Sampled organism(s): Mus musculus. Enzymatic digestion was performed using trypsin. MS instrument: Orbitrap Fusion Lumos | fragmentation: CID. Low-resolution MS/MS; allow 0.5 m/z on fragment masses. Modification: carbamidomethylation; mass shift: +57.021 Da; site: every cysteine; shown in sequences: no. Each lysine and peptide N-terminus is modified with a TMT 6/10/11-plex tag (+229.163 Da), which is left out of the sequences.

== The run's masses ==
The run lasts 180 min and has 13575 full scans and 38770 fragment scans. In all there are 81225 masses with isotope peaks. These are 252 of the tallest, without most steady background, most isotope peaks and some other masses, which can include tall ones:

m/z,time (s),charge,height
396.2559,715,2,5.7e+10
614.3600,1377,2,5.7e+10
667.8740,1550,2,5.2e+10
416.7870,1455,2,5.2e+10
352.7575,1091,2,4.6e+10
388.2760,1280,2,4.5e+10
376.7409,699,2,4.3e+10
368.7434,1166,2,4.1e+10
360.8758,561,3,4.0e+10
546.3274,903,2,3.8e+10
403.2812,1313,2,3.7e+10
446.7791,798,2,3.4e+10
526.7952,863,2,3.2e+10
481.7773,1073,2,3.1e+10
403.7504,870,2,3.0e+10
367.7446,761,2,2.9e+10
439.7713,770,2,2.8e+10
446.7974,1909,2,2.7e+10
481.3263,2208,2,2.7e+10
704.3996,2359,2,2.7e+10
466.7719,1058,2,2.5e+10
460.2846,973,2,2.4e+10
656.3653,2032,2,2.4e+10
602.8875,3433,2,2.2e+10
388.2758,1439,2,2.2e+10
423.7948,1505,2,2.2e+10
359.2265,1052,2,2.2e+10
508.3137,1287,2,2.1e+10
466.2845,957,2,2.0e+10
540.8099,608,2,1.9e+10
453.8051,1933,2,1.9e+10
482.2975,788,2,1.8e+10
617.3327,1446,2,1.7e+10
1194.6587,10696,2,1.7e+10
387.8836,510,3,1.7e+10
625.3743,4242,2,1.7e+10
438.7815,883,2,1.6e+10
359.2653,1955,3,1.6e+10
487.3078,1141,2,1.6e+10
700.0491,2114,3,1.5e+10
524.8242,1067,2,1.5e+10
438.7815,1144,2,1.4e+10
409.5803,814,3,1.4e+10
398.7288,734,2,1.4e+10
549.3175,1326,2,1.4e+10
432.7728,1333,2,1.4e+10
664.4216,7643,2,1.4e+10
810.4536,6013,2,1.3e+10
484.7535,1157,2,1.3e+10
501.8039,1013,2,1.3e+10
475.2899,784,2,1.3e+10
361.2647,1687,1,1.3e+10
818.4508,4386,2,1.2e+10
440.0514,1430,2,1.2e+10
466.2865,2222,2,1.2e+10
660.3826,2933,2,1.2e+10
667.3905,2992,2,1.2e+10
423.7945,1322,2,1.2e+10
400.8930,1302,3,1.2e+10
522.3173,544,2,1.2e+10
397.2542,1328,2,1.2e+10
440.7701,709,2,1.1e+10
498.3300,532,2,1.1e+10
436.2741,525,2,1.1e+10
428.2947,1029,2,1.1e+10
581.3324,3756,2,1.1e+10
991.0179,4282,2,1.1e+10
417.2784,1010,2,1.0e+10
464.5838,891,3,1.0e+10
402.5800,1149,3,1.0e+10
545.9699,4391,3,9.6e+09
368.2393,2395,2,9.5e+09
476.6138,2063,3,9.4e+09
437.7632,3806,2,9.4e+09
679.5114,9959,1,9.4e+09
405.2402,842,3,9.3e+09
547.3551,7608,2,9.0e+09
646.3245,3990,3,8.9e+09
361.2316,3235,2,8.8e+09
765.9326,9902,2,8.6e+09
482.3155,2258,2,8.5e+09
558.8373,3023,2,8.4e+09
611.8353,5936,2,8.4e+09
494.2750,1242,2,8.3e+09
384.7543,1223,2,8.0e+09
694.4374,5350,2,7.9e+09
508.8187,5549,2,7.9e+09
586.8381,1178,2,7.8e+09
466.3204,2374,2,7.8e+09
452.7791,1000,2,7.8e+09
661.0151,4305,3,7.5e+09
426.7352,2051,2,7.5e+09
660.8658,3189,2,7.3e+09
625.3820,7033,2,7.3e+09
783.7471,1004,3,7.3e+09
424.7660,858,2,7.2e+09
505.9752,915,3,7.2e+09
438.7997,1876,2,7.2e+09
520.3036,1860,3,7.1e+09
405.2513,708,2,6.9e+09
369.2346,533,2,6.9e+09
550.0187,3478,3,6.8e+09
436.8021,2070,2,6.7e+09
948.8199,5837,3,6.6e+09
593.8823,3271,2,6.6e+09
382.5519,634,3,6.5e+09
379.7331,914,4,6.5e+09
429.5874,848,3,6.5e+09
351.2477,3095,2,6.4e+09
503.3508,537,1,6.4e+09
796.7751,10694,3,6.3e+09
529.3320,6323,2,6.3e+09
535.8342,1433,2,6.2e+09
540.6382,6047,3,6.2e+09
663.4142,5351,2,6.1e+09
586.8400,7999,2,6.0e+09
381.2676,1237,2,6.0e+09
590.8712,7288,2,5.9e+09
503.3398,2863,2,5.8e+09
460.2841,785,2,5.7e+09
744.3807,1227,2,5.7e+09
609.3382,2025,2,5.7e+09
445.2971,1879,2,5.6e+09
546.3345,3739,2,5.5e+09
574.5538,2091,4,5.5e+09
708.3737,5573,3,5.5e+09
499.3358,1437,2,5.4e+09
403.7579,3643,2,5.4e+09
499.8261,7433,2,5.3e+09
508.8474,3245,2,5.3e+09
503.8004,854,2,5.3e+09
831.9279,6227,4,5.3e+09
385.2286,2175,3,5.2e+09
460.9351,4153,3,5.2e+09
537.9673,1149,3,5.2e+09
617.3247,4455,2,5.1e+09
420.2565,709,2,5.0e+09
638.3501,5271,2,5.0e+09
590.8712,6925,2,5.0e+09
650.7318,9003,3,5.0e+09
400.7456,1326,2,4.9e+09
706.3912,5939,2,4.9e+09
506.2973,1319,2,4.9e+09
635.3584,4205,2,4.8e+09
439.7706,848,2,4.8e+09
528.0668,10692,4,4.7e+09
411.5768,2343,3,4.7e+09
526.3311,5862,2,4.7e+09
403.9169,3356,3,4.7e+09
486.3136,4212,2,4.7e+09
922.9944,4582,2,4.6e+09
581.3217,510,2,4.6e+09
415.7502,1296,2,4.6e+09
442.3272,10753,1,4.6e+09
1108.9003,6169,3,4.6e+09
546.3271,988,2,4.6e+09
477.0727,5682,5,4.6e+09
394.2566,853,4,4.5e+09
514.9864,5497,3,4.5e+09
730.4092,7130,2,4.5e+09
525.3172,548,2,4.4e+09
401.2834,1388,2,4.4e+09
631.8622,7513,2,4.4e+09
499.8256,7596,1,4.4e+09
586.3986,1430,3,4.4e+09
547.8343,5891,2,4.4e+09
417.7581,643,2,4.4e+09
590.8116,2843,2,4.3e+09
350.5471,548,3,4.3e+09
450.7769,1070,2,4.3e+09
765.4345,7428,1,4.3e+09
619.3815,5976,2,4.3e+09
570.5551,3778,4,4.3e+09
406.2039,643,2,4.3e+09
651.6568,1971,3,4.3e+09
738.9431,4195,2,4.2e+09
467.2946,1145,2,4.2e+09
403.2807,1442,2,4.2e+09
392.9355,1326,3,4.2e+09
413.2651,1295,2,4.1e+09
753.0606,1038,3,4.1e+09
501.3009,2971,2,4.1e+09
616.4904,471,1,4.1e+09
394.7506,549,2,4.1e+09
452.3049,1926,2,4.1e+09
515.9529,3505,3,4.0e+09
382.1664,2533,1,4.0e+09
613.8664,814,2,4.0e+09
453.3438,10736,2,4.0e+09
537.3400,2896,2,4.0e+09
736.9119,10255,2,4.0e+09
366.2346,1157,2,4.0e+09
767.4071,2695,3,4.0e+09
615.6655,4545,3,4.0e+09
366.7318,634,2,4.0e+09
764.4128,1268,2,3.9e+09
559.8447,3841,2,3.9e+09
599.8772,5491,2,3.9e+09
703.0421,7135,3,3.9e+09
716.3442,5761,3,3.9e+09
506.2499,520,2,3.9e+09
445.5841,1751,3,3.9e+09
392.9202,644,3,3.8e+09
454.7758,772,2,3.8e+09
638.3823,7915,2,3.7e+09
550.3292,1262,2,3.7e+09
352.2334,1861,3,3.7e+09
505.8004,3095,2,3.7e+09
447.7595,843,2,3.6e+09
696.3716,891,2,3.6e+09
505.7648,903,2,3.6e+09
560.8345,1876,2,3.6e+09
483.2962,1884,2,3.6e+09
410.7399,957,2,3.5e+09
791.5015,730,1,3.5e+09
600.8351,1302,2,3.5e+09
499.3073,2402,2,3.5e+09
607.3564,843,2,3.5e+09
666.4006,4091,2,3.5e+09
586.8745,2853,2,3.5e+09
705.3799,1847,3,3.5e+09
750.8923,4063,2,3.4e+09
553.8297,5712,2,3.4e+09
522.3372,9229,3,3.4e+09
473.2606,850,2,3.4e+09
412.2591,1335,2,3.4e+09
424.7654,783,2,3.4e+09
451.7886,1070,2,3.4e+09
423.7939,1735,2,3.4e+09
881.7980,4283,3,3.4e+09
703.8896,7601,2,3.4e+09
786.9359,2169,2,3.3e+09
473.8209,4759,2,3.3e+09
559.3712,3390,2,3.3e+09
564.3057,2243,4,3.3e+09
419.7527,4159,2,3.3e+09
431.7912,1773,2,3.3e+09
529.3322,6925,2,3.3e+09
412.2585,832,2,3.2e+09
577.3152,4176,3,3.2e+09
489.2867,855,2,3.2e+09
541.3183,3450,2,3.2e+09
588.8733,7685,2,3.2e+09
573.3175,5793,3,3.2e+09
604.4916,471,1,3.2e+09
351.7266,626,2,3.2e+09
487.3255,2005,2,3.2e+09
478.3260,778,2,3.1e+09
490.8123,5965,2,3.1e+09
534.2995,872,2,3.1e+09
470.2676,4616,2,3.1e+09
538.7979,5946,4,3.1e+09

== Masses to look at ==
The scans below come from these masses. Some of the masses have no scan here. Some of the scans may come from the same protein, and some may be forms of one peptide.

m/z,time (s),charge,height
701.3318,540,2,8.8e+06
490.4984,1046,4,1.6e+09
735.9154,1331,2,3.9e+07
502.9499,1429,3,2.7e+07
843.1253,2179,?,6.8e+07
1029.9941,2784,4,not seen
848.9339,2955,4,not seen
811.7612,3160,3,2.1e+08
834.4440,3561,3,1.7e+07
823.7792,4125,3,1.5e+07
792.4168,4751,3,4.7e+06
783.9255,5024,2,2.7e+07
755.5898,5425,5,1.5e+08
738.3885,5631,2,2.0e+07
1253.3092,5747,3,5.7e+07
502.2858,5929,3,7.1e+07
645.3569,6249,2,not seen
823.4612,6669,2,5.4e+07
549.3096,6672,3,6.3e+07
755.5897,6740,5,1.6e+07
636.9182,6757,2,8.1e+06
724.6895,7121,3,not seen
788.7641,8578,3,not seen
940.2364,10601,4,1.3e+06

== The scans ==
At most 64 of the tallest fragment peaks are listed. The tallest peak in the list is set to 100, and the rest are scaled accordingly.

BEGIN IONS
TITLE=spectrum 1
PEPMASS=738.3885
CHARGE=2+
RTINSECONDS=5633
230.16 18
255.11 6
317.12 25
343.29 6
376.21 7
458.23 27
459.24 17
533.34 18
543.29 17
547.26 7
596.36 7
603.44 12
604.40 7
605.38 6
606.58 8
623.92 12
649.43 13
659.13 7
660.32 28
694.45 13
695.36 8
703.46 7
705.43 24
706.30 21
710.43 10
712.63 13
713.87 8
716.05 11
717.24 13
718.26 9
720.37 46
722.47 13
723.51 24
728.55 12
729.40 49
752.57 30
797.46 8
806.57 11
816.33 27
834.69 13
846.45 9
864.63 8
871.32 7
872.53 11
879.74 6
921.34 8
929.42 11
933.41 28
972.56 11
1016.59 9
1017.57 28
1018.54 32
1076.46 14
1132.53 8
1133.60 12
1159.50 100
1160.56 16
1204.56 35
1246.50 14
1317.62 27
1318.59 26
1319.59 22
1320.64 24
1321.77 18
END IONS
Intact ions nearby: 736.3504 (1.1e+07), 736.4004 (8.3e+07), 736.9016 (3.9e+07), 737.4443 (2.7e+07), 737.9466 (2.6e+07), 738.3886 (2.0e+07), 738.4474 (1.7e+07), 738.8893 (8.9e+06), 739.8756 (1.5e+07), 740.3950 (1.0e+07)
Top candidate: SPESGELFGAPR 99%
Peak assignments: 255.11: y2-17; 317.12: b1; 343.29: y3; 543.29: b3; 547.26: y5; 660.32: y6; 729.40: p-18(2+); 816.33: b6; 846.45: y8; 929.42: b7; 933.41: y9; 1076.46: b8; 1133.60: b9; 1159.50: y11; 1160.56: y11 13C; 1204.56: b10

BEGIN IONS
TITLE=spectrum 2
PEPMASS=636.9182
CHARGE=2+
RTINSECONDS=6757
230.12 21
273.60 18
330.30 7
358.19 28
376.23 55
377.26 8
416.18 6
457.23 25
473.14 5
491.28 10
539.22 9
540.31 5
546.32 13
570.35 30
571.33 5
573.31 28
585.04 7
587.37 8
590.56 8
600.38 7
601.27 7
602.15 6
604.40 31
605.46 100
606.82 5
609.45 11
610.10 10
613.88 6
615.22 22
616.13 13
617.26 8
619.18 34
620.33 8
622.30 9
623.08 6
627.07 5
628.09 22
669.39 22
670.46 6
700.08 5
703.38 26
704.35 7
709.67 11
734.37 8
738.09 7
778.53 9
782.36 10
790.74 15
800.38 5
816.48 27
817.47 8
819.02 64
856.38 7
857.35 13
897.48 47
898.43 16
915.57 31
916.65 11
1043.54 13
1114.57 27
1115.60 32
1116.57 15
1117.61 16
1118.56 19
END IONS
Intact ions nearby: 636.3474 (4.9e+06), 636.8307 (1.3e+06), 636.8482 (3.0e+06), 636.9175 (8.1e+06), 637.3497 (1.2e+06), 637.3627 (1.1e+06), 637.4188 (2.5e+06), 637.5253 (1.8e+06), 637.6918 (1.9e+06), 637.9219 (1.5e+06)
Top candidate: QVIVIDK 99%
Peak assignments: 330.30: a1; 358.19: b1; 376.23: y1; 377.26: y1 13C; 457.23: b2; 491.28: y2; 570.35: b3; 571.33: b3 13C; 587.37: y3-17; 604.40: y3; 628.09: p-18(2+); 669.39: b4; 670.46: b4 13C; 703.38: y4; 704.35: y4 13C; 782.36: b5; 816.48: y5; 817.47: y5 13C; 897.48: b6; 898.43: b6 13C; 915.57: y6; 916.65: y6 13C

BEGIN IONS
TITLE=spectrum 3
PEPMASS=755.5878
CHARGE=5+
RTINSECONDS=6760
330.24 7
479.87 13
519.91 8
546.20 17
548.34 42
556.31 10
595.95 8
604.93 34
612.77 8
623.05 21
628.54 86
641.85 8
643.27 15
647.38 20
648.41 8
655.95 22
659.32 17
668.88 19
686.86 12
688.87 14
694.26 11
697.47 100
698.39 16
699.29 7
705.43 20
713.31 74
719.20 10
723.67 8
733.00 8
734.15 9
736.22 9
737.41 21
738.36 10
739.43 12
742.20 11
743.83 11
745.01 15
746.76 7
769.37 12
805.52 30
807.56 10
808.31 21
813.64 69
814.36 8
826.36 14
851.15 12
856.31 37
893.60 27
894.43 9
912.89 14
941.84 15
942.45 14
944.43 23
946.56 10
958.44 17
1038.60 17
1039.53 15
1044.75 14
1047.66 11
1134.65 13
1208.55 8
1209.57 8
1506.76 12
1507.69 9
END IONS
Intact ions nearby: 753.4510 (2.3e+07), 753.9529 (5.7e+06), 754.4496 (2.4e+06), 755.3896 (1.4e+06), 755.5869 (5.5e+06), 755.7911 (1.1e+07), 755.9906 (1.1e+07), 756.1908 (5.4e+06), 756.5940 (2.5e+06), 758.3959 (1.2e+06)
Top candidate: GDSGPP[+15.9949]GPQGLQGIP[+15.9949]GTGGPP[+15.9949]GENGKP[+15.9949]GEP[+15.9949]GP[+15.9949]K 40%
Peak assignments: 330.24: y4(2+); 479.87: y7(2+); 546.20: b4 or y3; 548.34: b10(2+); 604.93: b11(2+); 643.27: b5; 659.32: y4; 686.86: y9(2+); 697.47: b13(2+); 719.20: y18(3+); 743.83: y10(2+); 813.64: y21(3+); 856.31: y22(3+); 893.60: y13(2+); 912.89: y24(3+); 946.56: b19(2+); 958.44: y7; 1038.60: b9 or y28-18(3+); 1044.75: y28(3+); 1134.65: y19(2+); 1208.55: b11; 1506.76: b14; 1507.69: b14 13C

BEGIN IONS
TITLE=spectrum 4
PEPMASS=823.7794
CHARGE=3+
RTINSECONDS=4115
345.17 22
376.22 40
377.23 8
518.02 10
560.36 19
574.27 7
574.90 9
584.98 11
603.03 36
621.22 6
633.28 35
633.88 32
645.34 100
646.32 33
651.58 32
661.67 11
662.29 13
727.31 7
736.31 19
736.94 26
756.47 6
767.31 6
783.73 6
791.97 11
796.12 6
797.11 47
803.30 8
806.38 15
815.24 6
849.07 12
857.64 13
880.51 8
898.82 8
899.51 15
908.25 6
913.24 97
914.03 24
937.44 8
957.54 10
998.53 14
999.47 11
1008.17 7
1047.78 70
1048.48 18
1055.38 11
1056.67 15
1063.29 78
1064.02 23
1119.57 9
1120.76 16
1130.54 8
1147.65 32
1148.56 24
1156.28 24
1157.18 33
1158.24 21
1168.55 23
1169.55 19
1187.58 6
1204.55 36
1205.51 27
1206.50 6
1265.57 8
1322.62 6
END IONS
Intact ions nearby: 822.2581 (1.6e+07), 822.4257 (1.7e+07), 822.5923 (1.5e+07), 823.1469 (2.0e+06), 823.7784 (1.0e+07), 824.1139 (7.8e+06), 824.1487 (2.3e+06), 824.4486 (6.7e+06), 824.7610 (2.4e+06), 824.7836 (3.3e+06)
Top candidate: DGPRGPAGPIGPP[+15.9949]GPAGQPGDK 90%
Peak assignments: 345.17: b1; 376.22: y1; 377.23: y1 13C; 518.02: b9(2+); 574.27: b10(2+); 584.98: y10(2+); 603.03: b11(2+); 633.28: y11(2+); 645.34: y4; 646.32: y4 13C; 651.58: b12(2+); 662.29: y12(2+); 727.31: b14-18(2+); 736.31: b14(2+); 849.07: b17(2+); 880.51: b7; 908.25: y18(2+); 913.24: b18(2+); 937.44: b8; 998.53: y8; 999.47: y8 13C; 1047.78: b21(2+); 1063.29: y21(2+); 1119.57: a10; 1130.54: b10-17; 1147.65: b10; 1148.56: b10 13C; 1168.55: y10; 1169.55: y10 13C; 1187.58: b11-17; 1204.55: b11; 1205.51: b11 13C; 1265.57: y11; 1322.62: y12

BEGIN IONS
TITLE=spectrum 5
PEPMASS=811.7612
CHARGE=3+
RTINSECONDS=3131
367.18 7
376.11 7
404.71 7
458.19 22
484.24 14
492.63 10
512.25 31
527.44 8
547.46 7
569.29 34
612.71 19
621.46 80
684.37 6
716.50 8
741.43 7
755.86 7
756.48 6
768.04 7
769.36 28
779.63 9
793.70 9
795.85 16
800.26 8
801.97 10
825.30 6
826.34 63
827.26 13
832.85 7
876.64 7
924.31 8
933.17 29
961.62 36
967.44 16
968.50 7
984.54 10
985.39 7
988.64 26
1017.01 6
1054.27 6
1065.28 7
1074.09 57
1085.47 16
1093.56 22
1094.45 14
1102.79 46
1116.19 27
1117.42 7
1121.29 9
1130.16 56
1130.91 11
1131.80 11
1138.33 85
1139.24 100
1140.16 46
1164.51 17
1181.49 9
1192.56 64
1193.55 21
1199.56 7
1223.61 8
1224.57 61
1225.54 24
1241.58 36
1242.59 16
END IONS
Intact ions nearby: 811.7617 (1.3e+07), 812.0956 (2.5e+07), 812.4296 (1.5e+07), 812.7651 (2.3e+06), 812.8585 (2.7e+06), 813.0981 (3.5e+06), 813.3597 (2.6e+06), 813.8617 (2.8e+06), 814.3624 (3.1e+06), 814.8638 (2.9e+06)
Top candidate: GPQGP[+15.9949]SGPP[+15.9949]GVP[+15.9949]GSP[+15.9949]GLSRP[+15.9949]GLR 70%
Peak assignments: 458.19: y4; 484.24: a3; 512.25: b3; 569.29: b4; 621.46: y12(2+); 684.37: y6-17; 716.50: b14-18(2+) or y22(3+); 741.43: a6; 755.86: y15(2+); 769.36: b6; 795.85: y16-17(2+) or y16-18(2+); 826.34: b7; 827.26: b7 13C; 832.85: y17(2+); 876.64: y18(2+); 933.17: y19(2+); 961.62: y20(2+); 967.44: y9-17; 968.50: y9-17 13C; 984.54: y9; 985.39: y9 13C; 988.64: b19(2+); 1074.09: y22(2+); 1093.56: b10; 1094.45: b10 13C; 1130.16: b22(2+); 1192.56: b11; 1193.55: b11 13C; 1223.61: y12-18; 1241.58: y12; 1242.59: y12 13C

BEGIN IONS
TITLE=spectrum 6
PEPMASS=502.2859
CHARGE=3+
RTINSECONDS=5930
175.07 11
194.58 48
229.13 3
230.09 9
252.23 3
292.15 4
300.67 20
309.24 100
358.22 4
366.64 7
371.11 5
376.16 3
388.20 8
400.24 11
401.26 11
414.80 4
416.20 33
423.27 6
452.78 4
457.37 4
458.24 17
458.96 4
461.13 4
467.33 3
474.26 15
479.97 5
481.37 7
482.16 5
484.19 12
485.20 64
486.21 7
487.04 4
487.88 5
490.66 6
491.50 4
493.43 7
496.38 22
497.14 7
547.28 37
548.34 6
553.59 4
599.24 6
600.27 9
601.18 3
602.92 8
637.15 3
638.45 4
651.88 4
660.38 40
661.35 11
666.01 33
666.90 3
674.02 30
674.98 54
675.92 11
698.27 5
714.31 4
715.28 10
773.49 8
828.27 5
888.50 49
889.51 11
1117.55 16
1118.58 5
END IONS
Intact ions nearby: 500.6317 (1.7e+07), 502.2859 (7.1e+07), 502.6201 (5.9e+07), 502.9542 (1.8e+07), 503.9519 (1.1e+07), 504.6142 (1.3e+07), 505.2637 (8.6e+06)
Top candidate: AVFILDNDGRR 99%
Peak assignments: 175.07: y1; 194.58: y3(2+); 252.23: y4(2+); 309.24: y5(2+); 366.64: y6(2+); 388.20: y3; 400.24: b2; 423.27: y7(2+); 485.20: y4-18; 496.38: p-18(3+); 547.28: b3; 548.34: b3 13C; 599.24: y5-18; 600.27: y5-17; 601.18: y5-17 13C; 602.92: y10(2+); 660.38: b4; 661.35: b4 13C; 666.01: b10(2+); 714.31: y6-18; 715.28: y6-17; 773.49: b5; 888.50: b6; 889.51: b6 13C; 1117.55: b8; 1118.58: b8 13C

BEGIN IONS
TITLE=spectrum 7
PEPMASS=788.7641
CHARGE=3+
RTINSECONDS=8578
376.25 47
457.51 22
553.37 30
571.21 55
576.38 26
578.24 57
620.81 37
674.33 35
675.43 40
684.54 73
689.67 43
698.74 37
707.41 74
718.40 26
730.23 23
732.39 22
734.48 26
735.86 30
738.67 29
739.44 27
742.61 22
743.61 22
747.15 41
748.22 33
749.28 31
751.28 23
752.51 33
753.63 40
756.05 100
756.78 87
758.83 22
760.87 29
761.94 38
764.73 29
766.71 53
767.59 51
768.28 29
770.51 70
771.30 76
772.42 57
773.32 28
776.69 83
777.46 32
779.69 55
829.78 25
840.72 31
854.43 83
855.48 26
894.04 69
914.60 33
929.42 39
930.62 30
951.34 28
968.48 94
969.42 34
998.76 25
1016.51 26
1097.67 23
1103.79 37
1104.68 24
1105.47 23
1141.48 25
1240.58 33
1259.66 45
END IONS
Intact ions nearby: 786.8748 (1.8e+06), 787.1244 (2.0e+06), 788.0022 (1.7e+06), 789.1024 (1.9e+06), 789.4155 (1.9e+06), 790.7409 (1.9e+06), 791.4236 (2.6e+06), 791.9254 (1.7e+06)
Top candidate: ILLDSSASVGSHNFETTK 99%
Peak assignments: 376.25: y1; 578.24: y3; 684.54: b4; 698.74: b12(2+); 707.41: y4; 718.40: y11(2+); 756.05: b13(2+); 829.78: b14(2+); 840.72: y14(2+); 854.43: y5; 855.48: y5 13C; 894.04: b15(2+); 929.42: b7; 968.48: y6; 969.42: y6 13C; 1016.51: b8; 1259.66: b11

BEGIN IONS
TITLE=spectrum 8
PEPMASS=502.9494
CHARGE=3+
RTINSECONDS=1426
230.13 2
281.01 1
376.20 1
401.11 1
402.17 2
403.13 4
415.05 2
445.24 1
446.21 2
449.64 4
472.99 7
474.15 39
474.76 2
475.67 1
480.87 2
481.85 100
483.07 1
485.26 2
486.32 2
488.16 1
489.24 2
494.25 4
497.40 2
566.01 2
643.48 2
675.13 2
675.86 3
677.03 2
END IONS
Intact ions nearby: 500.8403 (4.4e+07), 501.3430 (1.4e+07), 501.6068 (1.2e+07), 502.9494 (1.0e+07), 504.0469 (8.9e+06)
Top candidate: M[+15.9949]PSGRDELK 95%
Peak assignments: 474.15: b2 or y6(2+)

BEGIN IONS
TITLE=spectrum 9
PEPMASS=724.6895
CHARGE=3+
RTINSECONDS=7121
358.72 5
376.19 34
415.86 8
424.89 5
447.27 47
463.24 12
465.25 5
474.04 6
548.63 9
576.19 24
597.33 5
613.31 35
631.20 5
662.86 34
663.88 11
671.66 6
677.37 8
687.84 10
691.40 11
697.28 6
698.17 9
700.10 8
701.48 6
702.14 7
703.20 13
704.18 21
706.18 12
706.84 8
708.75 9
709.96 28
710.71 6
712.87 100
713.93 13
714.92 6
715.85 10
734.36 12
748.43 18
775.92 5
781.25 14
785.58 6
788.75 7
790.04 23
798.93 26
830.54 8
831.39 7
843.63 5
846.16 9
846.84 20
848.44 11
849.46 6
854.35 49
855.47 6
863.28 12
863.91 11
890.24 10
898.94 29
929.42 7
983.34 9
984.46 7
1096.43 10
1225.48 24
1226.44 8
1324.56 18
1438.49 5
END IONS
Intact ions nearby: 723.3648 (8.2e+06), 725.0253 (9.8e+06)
Top candidate: M[+15.9949]SGDW[+31.9898]ELEVNGTEAK 85%
Peak assignments: 376.19: y1; 424.89: y6(2+); 447.27: y2; 465.25: y7-18(2+); 548.63: b7(2+); 576.19: y3; 613.31: b8(2+); 662.86: b9(2+); 677.37: y4; 734.36: y5; 748.43: b11(2+); 790.04: b12-18(2+); 798.93: b12(2+); 848.44: y6; 849.46: y6 13C; 854.35: b5; 855.47: b5 13C; 863.28: b13(2+); 929.42: y7-18; 983.34: b6; 984.46: b6 13C; 1096.43: b7; 1225.48: b8; 1226.44: b8 13C; 1324.56: b9; 1438.49: b10

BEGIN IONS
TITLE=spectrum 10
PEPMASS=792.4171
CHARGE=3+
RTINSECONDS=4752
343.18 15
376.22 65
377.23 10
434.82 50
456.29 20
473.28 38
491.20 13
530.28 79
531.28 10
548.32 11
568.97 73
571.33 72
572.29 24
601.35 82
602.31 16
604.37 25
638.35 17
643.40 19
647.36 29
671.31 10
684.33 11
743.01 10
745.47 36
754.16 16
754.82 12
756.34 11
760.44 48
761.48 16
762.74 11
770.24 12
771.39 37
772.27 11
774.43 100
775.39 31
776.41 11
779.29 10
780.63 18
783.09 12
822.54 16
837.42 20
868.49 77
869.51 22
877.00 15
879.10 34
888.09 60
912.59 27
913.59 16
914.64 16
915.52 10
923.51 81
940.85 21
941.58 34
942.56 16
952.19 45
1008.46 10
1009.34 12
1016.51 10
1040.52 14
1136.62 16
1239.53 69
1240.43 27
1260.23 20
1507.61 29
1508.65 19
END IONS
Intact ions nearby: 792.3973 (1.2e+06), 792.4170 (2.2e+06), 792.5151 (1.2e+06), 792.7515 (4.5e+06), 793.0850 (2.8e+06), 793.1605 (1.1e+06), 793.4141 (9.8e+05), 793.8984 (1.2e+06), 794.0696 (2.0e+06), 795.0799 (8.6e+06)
Top candidate: DGPP[+15.9949]GPAGNSGSPGNPGIAGPK 35%
Peak assignments: 376.22: y1; 377.23: y1 13C; 434.82: y7(2+); 456.29: y2-17; 473.28: y2; 530.28: y3; 531.28: y3 13C; 548.32: b10(2+); 568.97: y10(2+); 601.35: y4; 602.31: y4 13C; 684.33: y13(2+); 745.47: b15-18(2+); 754.16: b15(2+); 770.24: y15(2+); 771.39: y6; 772.27: y6 13C; 822.54: b17-18(2+); 837.42: b7; 868.49: y7; 869.51: y7 13C; 879.10: b18-18(2+); 888.09: b18(2+); 914.64: b19-18(2+); 923.51: b19(2+); 952.19: b20(2+); 1008.46: b9; 1016.51: y21(2+); 1136.62: y10; 1239.53: b12; 1240.43: b12 13C; 1507.61: b15; 1508.65: b15 13C

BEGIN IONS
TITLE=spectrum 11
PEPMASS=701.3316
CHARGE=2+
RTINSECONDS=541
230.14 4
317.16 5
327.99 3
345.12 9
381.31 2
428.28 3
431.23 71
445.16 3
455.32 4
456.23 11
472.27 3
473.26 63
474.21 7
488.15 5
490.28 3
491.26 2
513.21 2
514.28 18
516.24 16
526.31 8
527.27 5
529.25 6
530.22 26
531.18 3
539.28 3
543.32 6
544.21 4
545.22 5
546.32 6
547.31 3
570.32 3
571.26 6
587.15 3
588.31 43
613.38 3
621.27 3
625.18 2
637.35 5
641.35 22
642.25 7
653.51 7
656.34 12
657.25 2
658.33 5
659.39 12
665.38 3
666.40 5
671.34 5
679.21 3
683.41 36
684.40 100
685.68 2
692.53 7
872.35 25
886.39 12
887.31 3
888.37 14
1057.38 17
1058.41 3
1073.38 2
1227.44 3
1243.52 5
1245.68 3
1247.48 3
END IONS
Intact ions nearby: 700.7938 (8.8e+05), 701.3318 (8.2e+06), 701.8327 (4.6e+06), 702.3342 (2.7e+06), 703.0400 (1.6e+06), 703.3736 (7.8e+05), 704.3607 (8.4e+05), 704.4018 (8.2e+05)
Top candidate: DGNPGSDGQP[+15.9949]GR 55%
Peak assignments: 317.16: a1; 345.12: y3 or b1; 456.23: y4-17; 473.26: y4; 474.21: y4 13C; 488.15: a3; 513.21: y5-17; 516.24: b3; 530.22: y5; 531.18: y5 13C; 613.38: b4; 872.35: b7; 886.39: y9; 887.31: y9 13C; 1057.38: y11 or b9; 1227.44: b11

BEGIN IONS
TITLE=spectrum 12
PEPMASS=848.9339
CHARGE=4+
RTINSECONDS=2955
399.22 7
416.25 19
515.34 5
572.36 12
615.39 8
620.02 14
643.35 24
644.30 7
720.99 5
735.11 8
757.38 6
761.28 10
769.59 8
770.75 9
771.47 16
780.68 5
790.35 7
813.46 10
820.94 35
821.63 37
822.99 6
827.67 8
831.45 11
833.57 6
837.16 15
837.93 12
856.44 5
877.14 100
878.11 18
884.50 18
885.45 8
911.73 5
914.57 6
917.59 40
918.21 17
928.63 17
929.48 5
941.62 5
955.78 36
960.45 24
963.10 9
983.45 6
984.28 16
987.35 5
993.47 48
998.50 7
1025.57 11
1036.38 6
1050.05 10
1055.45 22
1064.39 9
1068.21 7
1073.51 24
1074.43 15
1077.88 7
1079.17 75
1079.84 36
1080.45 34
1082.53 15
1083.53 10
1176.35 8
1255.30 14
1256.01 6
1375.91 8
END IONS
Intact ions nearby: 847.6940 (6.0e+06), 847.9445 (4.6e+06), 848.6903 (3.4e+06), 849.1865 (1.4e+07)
Top candidate: GEVGAP[+15.9949]GAP[+15.9949]GGKGDSGAP[+15.9949]GERGPP[+15.9949]GTAGIP[+15.9949]GAR 75%
Peak assignments: 416.25: y4 or b2; 515.34: b3; 572.36: b4; 615.39: a5; 620.02: y13(2+); 643.35: b5; 644.30: b5 13C; 735.11: b12(2+); 769.59: y16(2+); 771.47: b21(3+); 813.46: b7; 820.94: b14(2+); 833.57: y18(2+); 837.16: y25(3+); 856.44: a8; 877.14: y19(2+); 884.50: b8; 885.45: b8 13C; 917.59: y28(3+); 928.63: b17(2+) or y10; 955.78: b28(3+); 960.45: y30(3+); 963.10: y21(2+); 993.47: y31(3+) or b29(3+); 1025.57: y11; 1050.05: b31(3+); 1082.53: y12; 1083.53: y12 13C; 1255.30: y25(2+); 1375.91: y28(2+)

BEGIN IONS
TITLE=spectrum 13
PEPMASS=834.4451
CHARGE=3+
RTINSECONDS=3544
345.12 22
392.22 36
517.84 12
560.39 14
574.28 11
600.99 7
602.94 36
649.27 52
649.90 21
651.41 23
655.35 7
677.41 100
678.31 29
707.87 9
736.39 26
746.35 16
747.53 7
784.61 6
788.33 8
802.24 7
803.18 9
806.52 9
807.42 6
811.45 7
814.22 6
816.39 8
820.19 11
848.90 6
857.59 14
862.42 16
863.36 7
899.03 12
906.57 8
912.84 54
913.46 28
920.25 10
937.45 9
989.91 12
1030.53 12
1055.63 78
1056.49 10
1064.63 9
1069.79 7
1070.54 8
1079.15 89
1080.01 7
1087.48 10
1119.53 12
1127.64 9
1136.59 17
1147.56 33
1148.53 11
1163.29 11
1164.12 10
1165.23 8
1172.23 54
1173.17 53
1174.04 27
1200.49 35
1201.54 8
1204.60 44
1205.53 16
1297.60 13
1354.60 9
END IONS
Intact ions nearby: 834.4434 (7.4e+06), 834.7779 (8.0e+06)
Top candidate: unassigned

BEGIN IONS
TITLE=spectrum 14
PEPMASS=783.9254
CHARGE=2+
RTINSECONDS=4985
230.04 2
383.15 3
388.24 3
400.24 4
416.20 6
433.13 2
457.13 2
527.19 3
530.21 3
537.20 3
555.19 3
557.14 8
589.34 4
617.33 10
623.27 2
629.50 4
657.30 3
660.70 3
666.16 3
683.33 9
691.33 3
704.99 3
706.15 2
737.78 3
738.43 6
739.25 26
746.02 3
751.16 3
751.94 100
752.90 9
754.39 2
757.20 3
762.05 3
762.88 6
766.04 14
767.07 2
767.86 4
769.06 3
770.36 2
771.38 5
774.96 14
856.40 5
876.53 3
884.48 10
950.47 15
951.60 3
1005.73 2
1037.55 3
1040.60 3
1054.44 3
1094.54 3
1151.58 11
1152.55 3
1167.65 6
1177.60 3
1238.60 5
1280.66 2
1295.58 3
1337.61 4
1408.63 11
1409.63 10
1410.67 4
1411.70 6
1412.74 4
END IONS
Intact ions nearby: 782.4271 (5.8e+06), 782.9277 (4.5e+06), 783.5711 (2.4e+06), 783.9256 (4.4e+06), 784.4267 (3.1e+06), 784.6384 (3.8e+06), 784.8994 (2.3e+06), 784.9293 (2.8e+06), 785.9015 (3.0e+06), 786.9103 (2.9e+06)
Top candidate: GEGGSPGLP[+15.9949]GIAGPR 75%
Peak assignments: 383.15: y4-17; 388.24: a2; 400.24: y4; 416.20: b2; 530.21: b4; 589.34: a5; 617.33: b5; 683.33: y7; 771.38: b7; 774.96: p-18(2+); 856.40: a8; 884.48: b8; 950.47: y10; 951.60: y10 13C; 1037.55: y11; 1054.44: b10; 1094.54: y12; 1151.58: y13; 1152.55: y13 13C; 1167.65: b11; 1238.60: b12; 1280.66: y14; 1295.58: b13

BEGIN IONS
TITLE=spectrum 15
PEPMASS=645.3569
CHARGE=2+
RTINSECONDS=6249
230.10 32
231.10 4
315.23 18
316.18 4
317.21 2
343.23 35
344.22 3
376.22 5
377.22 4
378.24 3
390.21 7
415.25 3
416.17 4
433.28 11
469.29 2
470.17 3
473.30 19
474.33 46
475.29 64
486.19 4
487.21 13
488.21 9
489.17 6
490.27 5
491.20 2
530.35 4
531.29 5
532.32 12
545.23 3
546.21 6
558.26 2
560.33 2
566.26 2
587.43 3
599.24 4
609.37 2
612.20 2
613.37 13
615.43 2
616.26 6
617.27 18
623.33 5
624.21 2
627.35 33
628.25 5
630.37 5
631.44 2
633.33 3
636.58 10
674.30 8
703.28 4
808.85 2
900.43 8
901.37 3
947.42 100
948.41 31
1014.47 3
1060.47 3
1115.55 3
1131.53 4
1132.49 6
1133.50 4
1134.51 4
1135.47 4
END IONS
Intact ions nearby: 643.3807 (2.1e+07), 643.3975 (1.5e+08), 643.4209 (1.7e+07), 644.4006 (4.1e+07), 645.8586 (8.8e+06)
Top candidate: LPFSPENTR 98%
Peak assignments: 315.23: a1; 343.23: b1; 390.21: y3; 474.33: y8(2+); 587.43: b3; 599.24: y5-17; 616.26: y5; 636.58: p-18(2+); 674.30: b4; 703.28: y6; 900.43: b6; 901.37: b6 13C; 947.42: y8; 948.41: y8 13C; 1014.47: b7; 1115.55: b8

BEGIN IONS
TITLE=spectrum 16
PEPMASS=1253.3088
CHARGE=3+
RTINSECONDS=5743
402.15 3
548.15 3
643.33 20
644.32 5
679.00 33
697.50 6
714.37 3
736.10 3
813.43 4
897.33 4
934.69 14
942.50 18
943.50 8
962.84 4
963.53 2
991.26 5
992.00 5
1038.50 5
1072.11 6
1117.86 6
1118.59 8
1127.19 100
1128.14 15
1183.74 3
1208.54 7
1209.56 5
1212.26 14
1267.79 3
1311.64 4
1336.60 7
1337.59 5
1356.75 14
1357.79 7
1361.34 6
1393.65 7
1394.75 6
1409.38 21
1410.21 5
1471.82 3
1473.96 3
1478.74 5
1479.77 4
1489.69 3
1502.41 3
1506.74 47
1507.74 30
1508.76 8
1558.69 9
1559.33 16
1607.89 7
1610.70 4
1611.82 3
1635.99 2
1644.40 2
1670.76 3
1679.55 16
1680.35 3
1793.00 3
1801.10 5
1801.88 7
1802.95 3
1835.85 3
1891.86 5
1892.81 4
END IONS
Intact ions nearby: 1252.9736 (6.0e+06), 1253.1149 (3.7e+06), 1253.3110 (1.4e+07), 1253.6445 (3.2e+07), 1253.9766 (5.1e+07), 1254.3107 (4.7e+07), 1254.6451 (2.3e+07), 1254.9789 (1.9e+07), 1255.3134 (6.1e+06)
Top candidate: GDSGPP[+15.9949]GPQGLQGIP[+15.9949]GTGGPP[+15.9949]GENGKP[+15.9949]GEP[+15.9949]GPK 30%
Peak assignments: 402.15: b2; 643.33: y4 or b5; 679.00: y9(2+); 813.43: b7; 942.50: y7; 943.50: y7 13C; 991.26: y16(2+); 1038.50: b9; 1208.54: b11; 1209.56: b11 13C; 1336.60: b12; 1337.59: b12 13C; 1356.75: y9; 1357.79: y9 13C; 1393.65: b13; 1394.75: b13 13C; 1478.74: a14; 1489.69: b14-17; 1506.74: b14; 1507.74: b14 13C; 1558.69: y28(2+) or b29(2+); 1891.86: b19; 1892.81: b19 13C

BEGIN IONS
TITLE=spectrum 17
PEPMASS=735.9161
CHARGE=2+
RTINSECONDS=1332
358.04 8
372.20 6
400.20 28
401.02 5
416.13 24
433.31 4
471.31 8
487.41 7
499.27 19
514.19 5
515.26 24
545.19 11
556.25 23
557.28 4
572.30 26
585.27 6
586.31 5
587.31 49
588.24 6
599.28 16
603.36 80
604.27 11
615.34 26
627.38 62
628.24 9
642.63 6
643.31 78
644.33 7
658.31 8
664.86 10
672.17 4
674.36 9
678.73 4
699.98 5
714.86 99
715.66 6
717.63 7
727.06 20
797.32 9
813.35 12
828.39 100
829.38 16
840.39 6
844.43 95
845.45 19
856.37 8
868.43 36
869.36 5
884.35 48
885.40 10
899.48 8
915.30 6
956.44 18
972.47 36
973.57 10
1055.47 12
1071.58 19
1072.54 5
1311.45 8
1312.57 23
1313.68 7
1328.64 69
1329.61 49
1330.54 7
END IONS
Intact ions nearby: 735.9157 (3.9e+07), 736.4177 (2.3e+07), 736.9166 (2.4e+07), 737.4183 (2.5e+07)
Top candidate: GEVGAPGAP[+15.9949]GGK 60%; GEVGAP[+15.9949]GAPGGK 10%
Peak assignments, assuming the first: 416.13: b2; 433.31: y2; 487.41: a3; 515.26: b3; 572.30: b4; 585.27: y4-18; 603.36: y4; 604.27: y4 13C; 615.34: a5; 643.31: b5; 644.33: b5 13C; 674.36: y5; 727.06: p-18(2+); 797.32: b7; 828.39: y7; 829.38: y7 13C; 840.39: a8; 868.43: b8; 869.36: b8 13C; 899.48: y8; 956.44: y9; 1055.47: y10

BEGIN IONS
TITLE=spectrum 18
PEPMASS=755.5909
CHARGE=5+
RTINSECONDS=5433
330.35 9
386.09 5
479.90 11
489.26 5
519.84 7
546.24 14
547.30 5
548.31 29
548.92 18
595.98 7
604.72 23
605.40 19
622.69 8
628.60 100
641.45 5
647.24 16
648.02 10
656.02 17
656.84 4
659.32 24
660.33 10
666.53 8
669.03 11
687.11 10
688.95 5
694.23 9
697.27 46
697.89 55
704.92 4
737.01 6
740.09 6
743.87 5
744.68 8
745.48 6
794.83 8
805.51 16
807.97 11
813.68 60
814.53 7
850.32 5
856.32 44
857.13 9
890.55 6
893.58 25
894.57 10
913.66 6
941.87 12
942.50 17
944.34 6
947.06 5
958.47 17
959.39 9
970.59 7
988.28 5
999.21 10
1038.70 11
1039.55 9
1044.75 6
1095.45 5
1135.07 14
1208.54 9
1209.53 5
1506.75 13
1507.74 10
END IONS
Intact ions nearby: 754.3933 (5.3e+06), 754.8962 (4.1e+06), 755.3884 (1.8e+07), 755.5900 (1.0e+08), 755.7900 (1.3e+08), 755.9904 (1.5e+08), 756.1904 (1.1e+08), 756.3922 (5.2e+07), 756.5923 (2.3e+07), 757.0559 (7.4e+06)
Top candidate: GDSGPP[+15.9949]GPQGLQGIP[+15.9949]GTGGPP[+15.9949]GENGKP[+15.9949]GEP[+15.9949]GP[+15.9949]K 65%
Peak assignments: 330.35: y4(2+); 479.90: y7(2+); 546.24: b4 or y3; 548.31: b10(2+); 641.45: y4-18; 659.32: y4; 660.33: y4 13C; 666.53: y16(3+); 669.03: b12(2+); 687.11: y9(2+); 697.27: b13(2+); 743.87: y10(2+); 813.68: y21(3+); 856.32: y22(3+); 893.58: y13(2+); 942.50: y14(2+); 958.47: y7; 959.39: y7 13C; 970.59: y15(2+); 999.21: y16(2+); 1044.75: y28(3+); 1095.45: b10; 1135.07: y19(2+); 1208.54: b11; 1209.53: b11 13C; 1506.75: b14; 1507.74: b14 13C

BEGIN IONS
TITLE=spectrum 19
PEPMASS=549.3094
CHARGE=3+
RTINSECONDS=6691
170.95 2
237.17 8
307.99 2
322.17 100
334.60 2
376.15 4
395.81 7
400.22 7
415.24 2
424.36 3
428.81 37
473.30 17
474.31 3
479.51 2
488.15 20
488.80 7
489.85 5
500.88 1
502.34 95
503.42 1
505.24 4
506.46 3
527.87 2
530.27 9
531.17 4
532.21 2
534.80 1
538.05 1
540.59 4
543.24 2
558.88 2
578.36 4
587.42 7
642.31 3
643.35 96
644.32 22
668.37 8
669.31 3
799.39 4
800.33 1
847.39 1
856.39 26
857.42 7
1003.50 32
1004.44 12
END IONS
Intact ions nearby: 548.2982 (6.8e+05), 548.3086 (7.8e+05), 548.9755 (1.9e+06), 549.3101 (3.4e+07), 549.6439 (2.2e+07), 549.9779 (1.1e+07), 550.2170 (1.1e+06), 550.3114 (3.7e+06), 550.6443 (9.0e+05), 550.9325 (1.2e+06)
Top candidate: GQPGVMGFP[+15.9949]GPK 90%
Peak assignments: 237.17: y2(2+); 322.17: y4(2+); 376.15: y1; 395.81: y5(2+); 400.22: b6(2+); 415.24: b2; 424.36: y6(2+); 428.81: b7(2+); 473.30: y2; 474.31: y2 13C; 502.34: b8(2+); 530.27: y3; 531.17: y3 13C; 578.36: b10-18(2+); 587.42: b10(2+); 643.35: y4; 644.32: y4 13C; 668.37: b5; 669.31: b5 13C; 799.39: b6; 800.33: b6 13C; 847.39: y6; 856.39: b7; 857.42: b7 13C; 1003.50: b8; 1004.44: b8 13C

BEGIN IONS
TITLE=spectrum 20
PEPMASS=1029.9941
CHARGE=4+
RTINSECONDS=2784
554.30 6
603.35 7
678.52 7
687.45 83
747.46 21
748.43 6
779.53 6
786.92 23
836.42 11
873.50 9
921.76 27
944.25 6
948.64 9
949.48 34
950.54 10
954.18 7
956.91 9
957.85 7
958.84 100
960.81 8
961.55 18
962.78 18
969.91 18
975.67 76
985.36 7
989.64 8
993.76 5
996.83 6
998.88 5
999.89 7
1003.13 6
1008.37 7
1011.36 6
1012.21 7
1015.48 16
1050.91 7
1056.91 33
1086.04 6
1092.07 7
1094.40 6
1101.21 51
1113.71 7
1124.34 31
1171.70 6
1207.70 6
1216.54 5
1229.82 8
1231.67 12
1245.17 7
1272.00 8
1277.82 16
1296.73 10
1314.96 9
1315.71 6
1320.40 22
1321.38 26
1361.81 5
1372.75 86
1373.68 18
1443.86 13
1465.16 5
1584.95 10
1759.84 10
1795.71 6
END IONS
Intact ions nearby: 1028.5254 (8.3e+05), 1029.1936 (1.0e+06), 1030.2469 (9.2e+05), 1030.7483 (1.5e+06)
Top candidate: GPP[+15.9949]GPQGLPGQP[+15.9949]GTAGEP[+15.9949]GRDGNP[+15.9949]GSDGQP[+15.9949]GRDGSP[+15.9949]GGK 35%
Peak assignments: 554.30: b4; 603.35: y4; 687.45: y12(2+); 747.46: y6; 748.43: y6 13C; 779.53: b6; 786.92: y22(3+); 836.42: b7; 873.50: y16(2+); 949.48: b8; 950.54: b8 13C; 958.84: y18(2+); 1056.91: y31(3+); 1092.07: b21-18(2+); 1101.21: b21(2+); 1124.34: b33(3+); 1231.67: b11; 1277.82: y38(3+); 1314.96: b26(2+); 1372.75: b27(2+); 1443.86: y28(2+); 1465.16: b29(2+); 1584.95: y31(2+); 1759.84: b17

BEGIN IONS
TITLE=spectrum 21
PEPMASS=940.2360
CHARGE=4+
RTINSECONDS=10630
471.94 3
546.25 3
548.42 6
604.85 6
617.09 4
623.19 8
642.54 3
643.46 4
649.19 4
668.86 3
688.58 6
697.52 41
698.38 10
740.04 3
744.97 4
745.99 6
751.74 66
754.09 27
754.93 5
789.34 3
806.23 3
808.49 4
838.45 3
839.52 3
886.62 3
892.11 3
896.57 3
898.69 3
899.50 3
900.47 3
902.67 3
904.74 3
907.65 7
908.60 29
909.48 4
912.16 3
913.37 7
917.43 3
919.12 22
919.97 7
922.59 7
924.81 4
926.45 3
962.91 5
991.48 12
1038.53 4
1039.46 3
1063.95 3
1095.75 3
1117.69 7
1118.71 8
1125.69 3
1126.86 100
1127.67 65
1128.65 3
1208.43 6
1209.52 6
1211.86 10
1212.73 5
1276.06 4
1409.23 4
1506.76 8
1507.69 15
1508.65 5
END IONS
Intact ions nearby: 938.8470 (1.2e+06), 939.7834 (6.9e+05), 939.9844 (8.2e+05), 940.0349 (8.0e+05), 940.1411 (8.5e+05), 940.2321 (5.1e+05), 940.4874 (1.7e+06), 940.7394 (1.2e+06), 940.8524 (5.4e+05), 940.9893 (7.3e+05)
Top candidate: GDSGPP[+15.9949]GPQGLQGIP[+15.9949]GTGGP[+15.9949]P[+15.9949]GENGKPGEP[+15.9949]GPK 20%; GDSGPP[+15.9949]GPQGLQGIP[+15.9949]GTGGPP[+15.9949]GENGKP[+15.9949]GEP[+15.9949]GPK 5%; GDSGPP[+15.9949]GPQGLQGIP[+15.9949]GTGGP[+15.9949]P[+15.9949]GENGKP[+15.9949]GEPGPK 5%
Peak assignments, assuming the first: 546.25: b4; 697.52: b13(2+); 751.74: y19(3+); 754.09: b14(2+); 908.60: y7-18; 926.45: y7; 991.48: y16(2+); 1038.53: b9; 1039.46: b9 13C; 1126.86: y19(2+); 1209.52: b24(2+); 1211.86: y21(2+); 1506.76: b14

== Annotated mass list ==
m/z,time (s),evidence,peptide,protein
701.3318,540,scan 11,DGNPGSDGQP[+15.9949]GR (uncertain),"Col3a1, if the peptide is right"
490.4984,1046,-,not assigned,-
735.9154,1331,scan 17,GEVGAPGAP[+15.9949]GGK (uncertain),"Col3a1, if the peptide is right"
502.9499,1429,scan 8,M[+15.9949]PSGRDELK,Col6a1
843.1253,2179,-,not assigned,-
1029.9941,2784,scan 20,GPP[+15.9949]GPQGLPGQP[+15.9949]GTAGEP[+15.9949]GRDGNP[+15.9949]GSDGQP[+15.9949]GRDGSP[+15.9949]GGK (only a guess),"Col3a1, if the peptide is right"
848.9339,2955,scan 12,GEVGAP[+15.9949]GAP[+15.9949]GGKGDSGAP[+15.9949]GERGPP[+15.9949]GTAGIP[+15.9949]GAR (uncertain),"Col3a1, if the peptide is right"
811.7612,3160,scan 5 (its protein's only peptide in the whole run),GPQGP[+15.9949]SGPP[+15.9949]GVP[+15.9949]GSP[+15.9949]GLSRP[+15.9949]GLR (uncertain),"Col4a3, if the peptide is right (rests on one peptide)"
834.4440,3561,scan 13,not assigned,-
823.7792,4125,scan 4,DGPRGPAGPIGPP[+15.9949]GPAGQPGDK,Col3a1
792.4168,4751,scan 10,DGPP[+15.9949]GPAGNSGSPGNPGIAGPK (only a guess),"Col3a1, if the peptide is right"
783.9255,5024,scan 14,GEGGSPGLP[+15.9949]GIAGPR (uncertain),"Col3a1, if the peptide is right"
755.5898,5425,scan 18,GDSGPP[+15.9949]GPQGLQGIP[+15.9949]GTGGPP[+15.9949]GENGKP[+15.9949]GEP[+15.9949]GP[+15.9949]K (uncertain),"Col3a1, if the peptide is right"
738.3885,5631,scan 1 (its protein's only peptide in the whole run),SPESGELFGAPR,St6galnac2 (rests on one peptide)
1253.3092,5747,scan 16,GDSGPP[+15.9949]GPQGLQGIP[+15.9949]GTGGPP[+15.9949]GENGKP[+15.9949]GEP[+15.9949]GPK (only a guess),"Col3a1, if the peptide is right"
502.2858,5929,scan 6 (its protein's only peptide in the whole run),AVFILDNDGRR,Copz2 (rests on one peptide)
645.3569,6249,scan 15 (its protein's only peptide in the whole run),LPFSPENTR,Serpina6 (rests on one peptide)
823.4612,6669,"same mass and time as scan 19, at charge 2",GQPGVMGFP[+15.9949]GPK,Col3a1 (or a close relative)
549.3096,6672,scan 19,GQPGVMGFP[+15.9949]GPK,Col3a1 (or a close relative)
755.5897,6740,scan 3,GDSGPP[+15.9949]GPQGLQGIP[+15.9949]GTGGPP[+15.9949]GENGKP[+15.9949]GEP[+15.9949]GP[+15.9949]K (only a guess),"Col3a1, if the peptide is right"
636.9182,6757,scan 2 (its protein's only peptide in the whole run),QVIVIDK,Grip1 (rests on one peptide)
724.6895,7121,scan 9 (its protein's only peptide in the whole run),M[+15.9949]SGDW[+31.9898]ELEVNGTEAK,C1qbp (rests on one peptide)
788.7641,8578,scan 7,ILLDSSASVGSHNFETTK,Col6a1
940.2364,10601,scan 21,GDSGPP[+15.9949]GPQGLQGIP[+15.9949]GTGGP[+15.9949]P[+15.9949]GENGKPGEP[+15.9949]GPK (only a guess),"Col3a1, if the peptide is right"

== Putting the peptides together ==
- Scans 4 and 19: 2 peptides of Collagen alpha-1(III) chain (Col3a1, P08121). These scans cover residues 572-583 and 757-778 of its 1464 residues. 1 of the peptides could also come from a close relative. Scans 3, 10, 11, 12, 14, 16, 17, 18, 20 and 21 may belong here too.
- Scans 7 and 8: 2 peptides of Collagen alpha-1(VI) chain (Col6a1, Q04857). These scans cover residues 105-113 and 829-846 of its 1025 residues.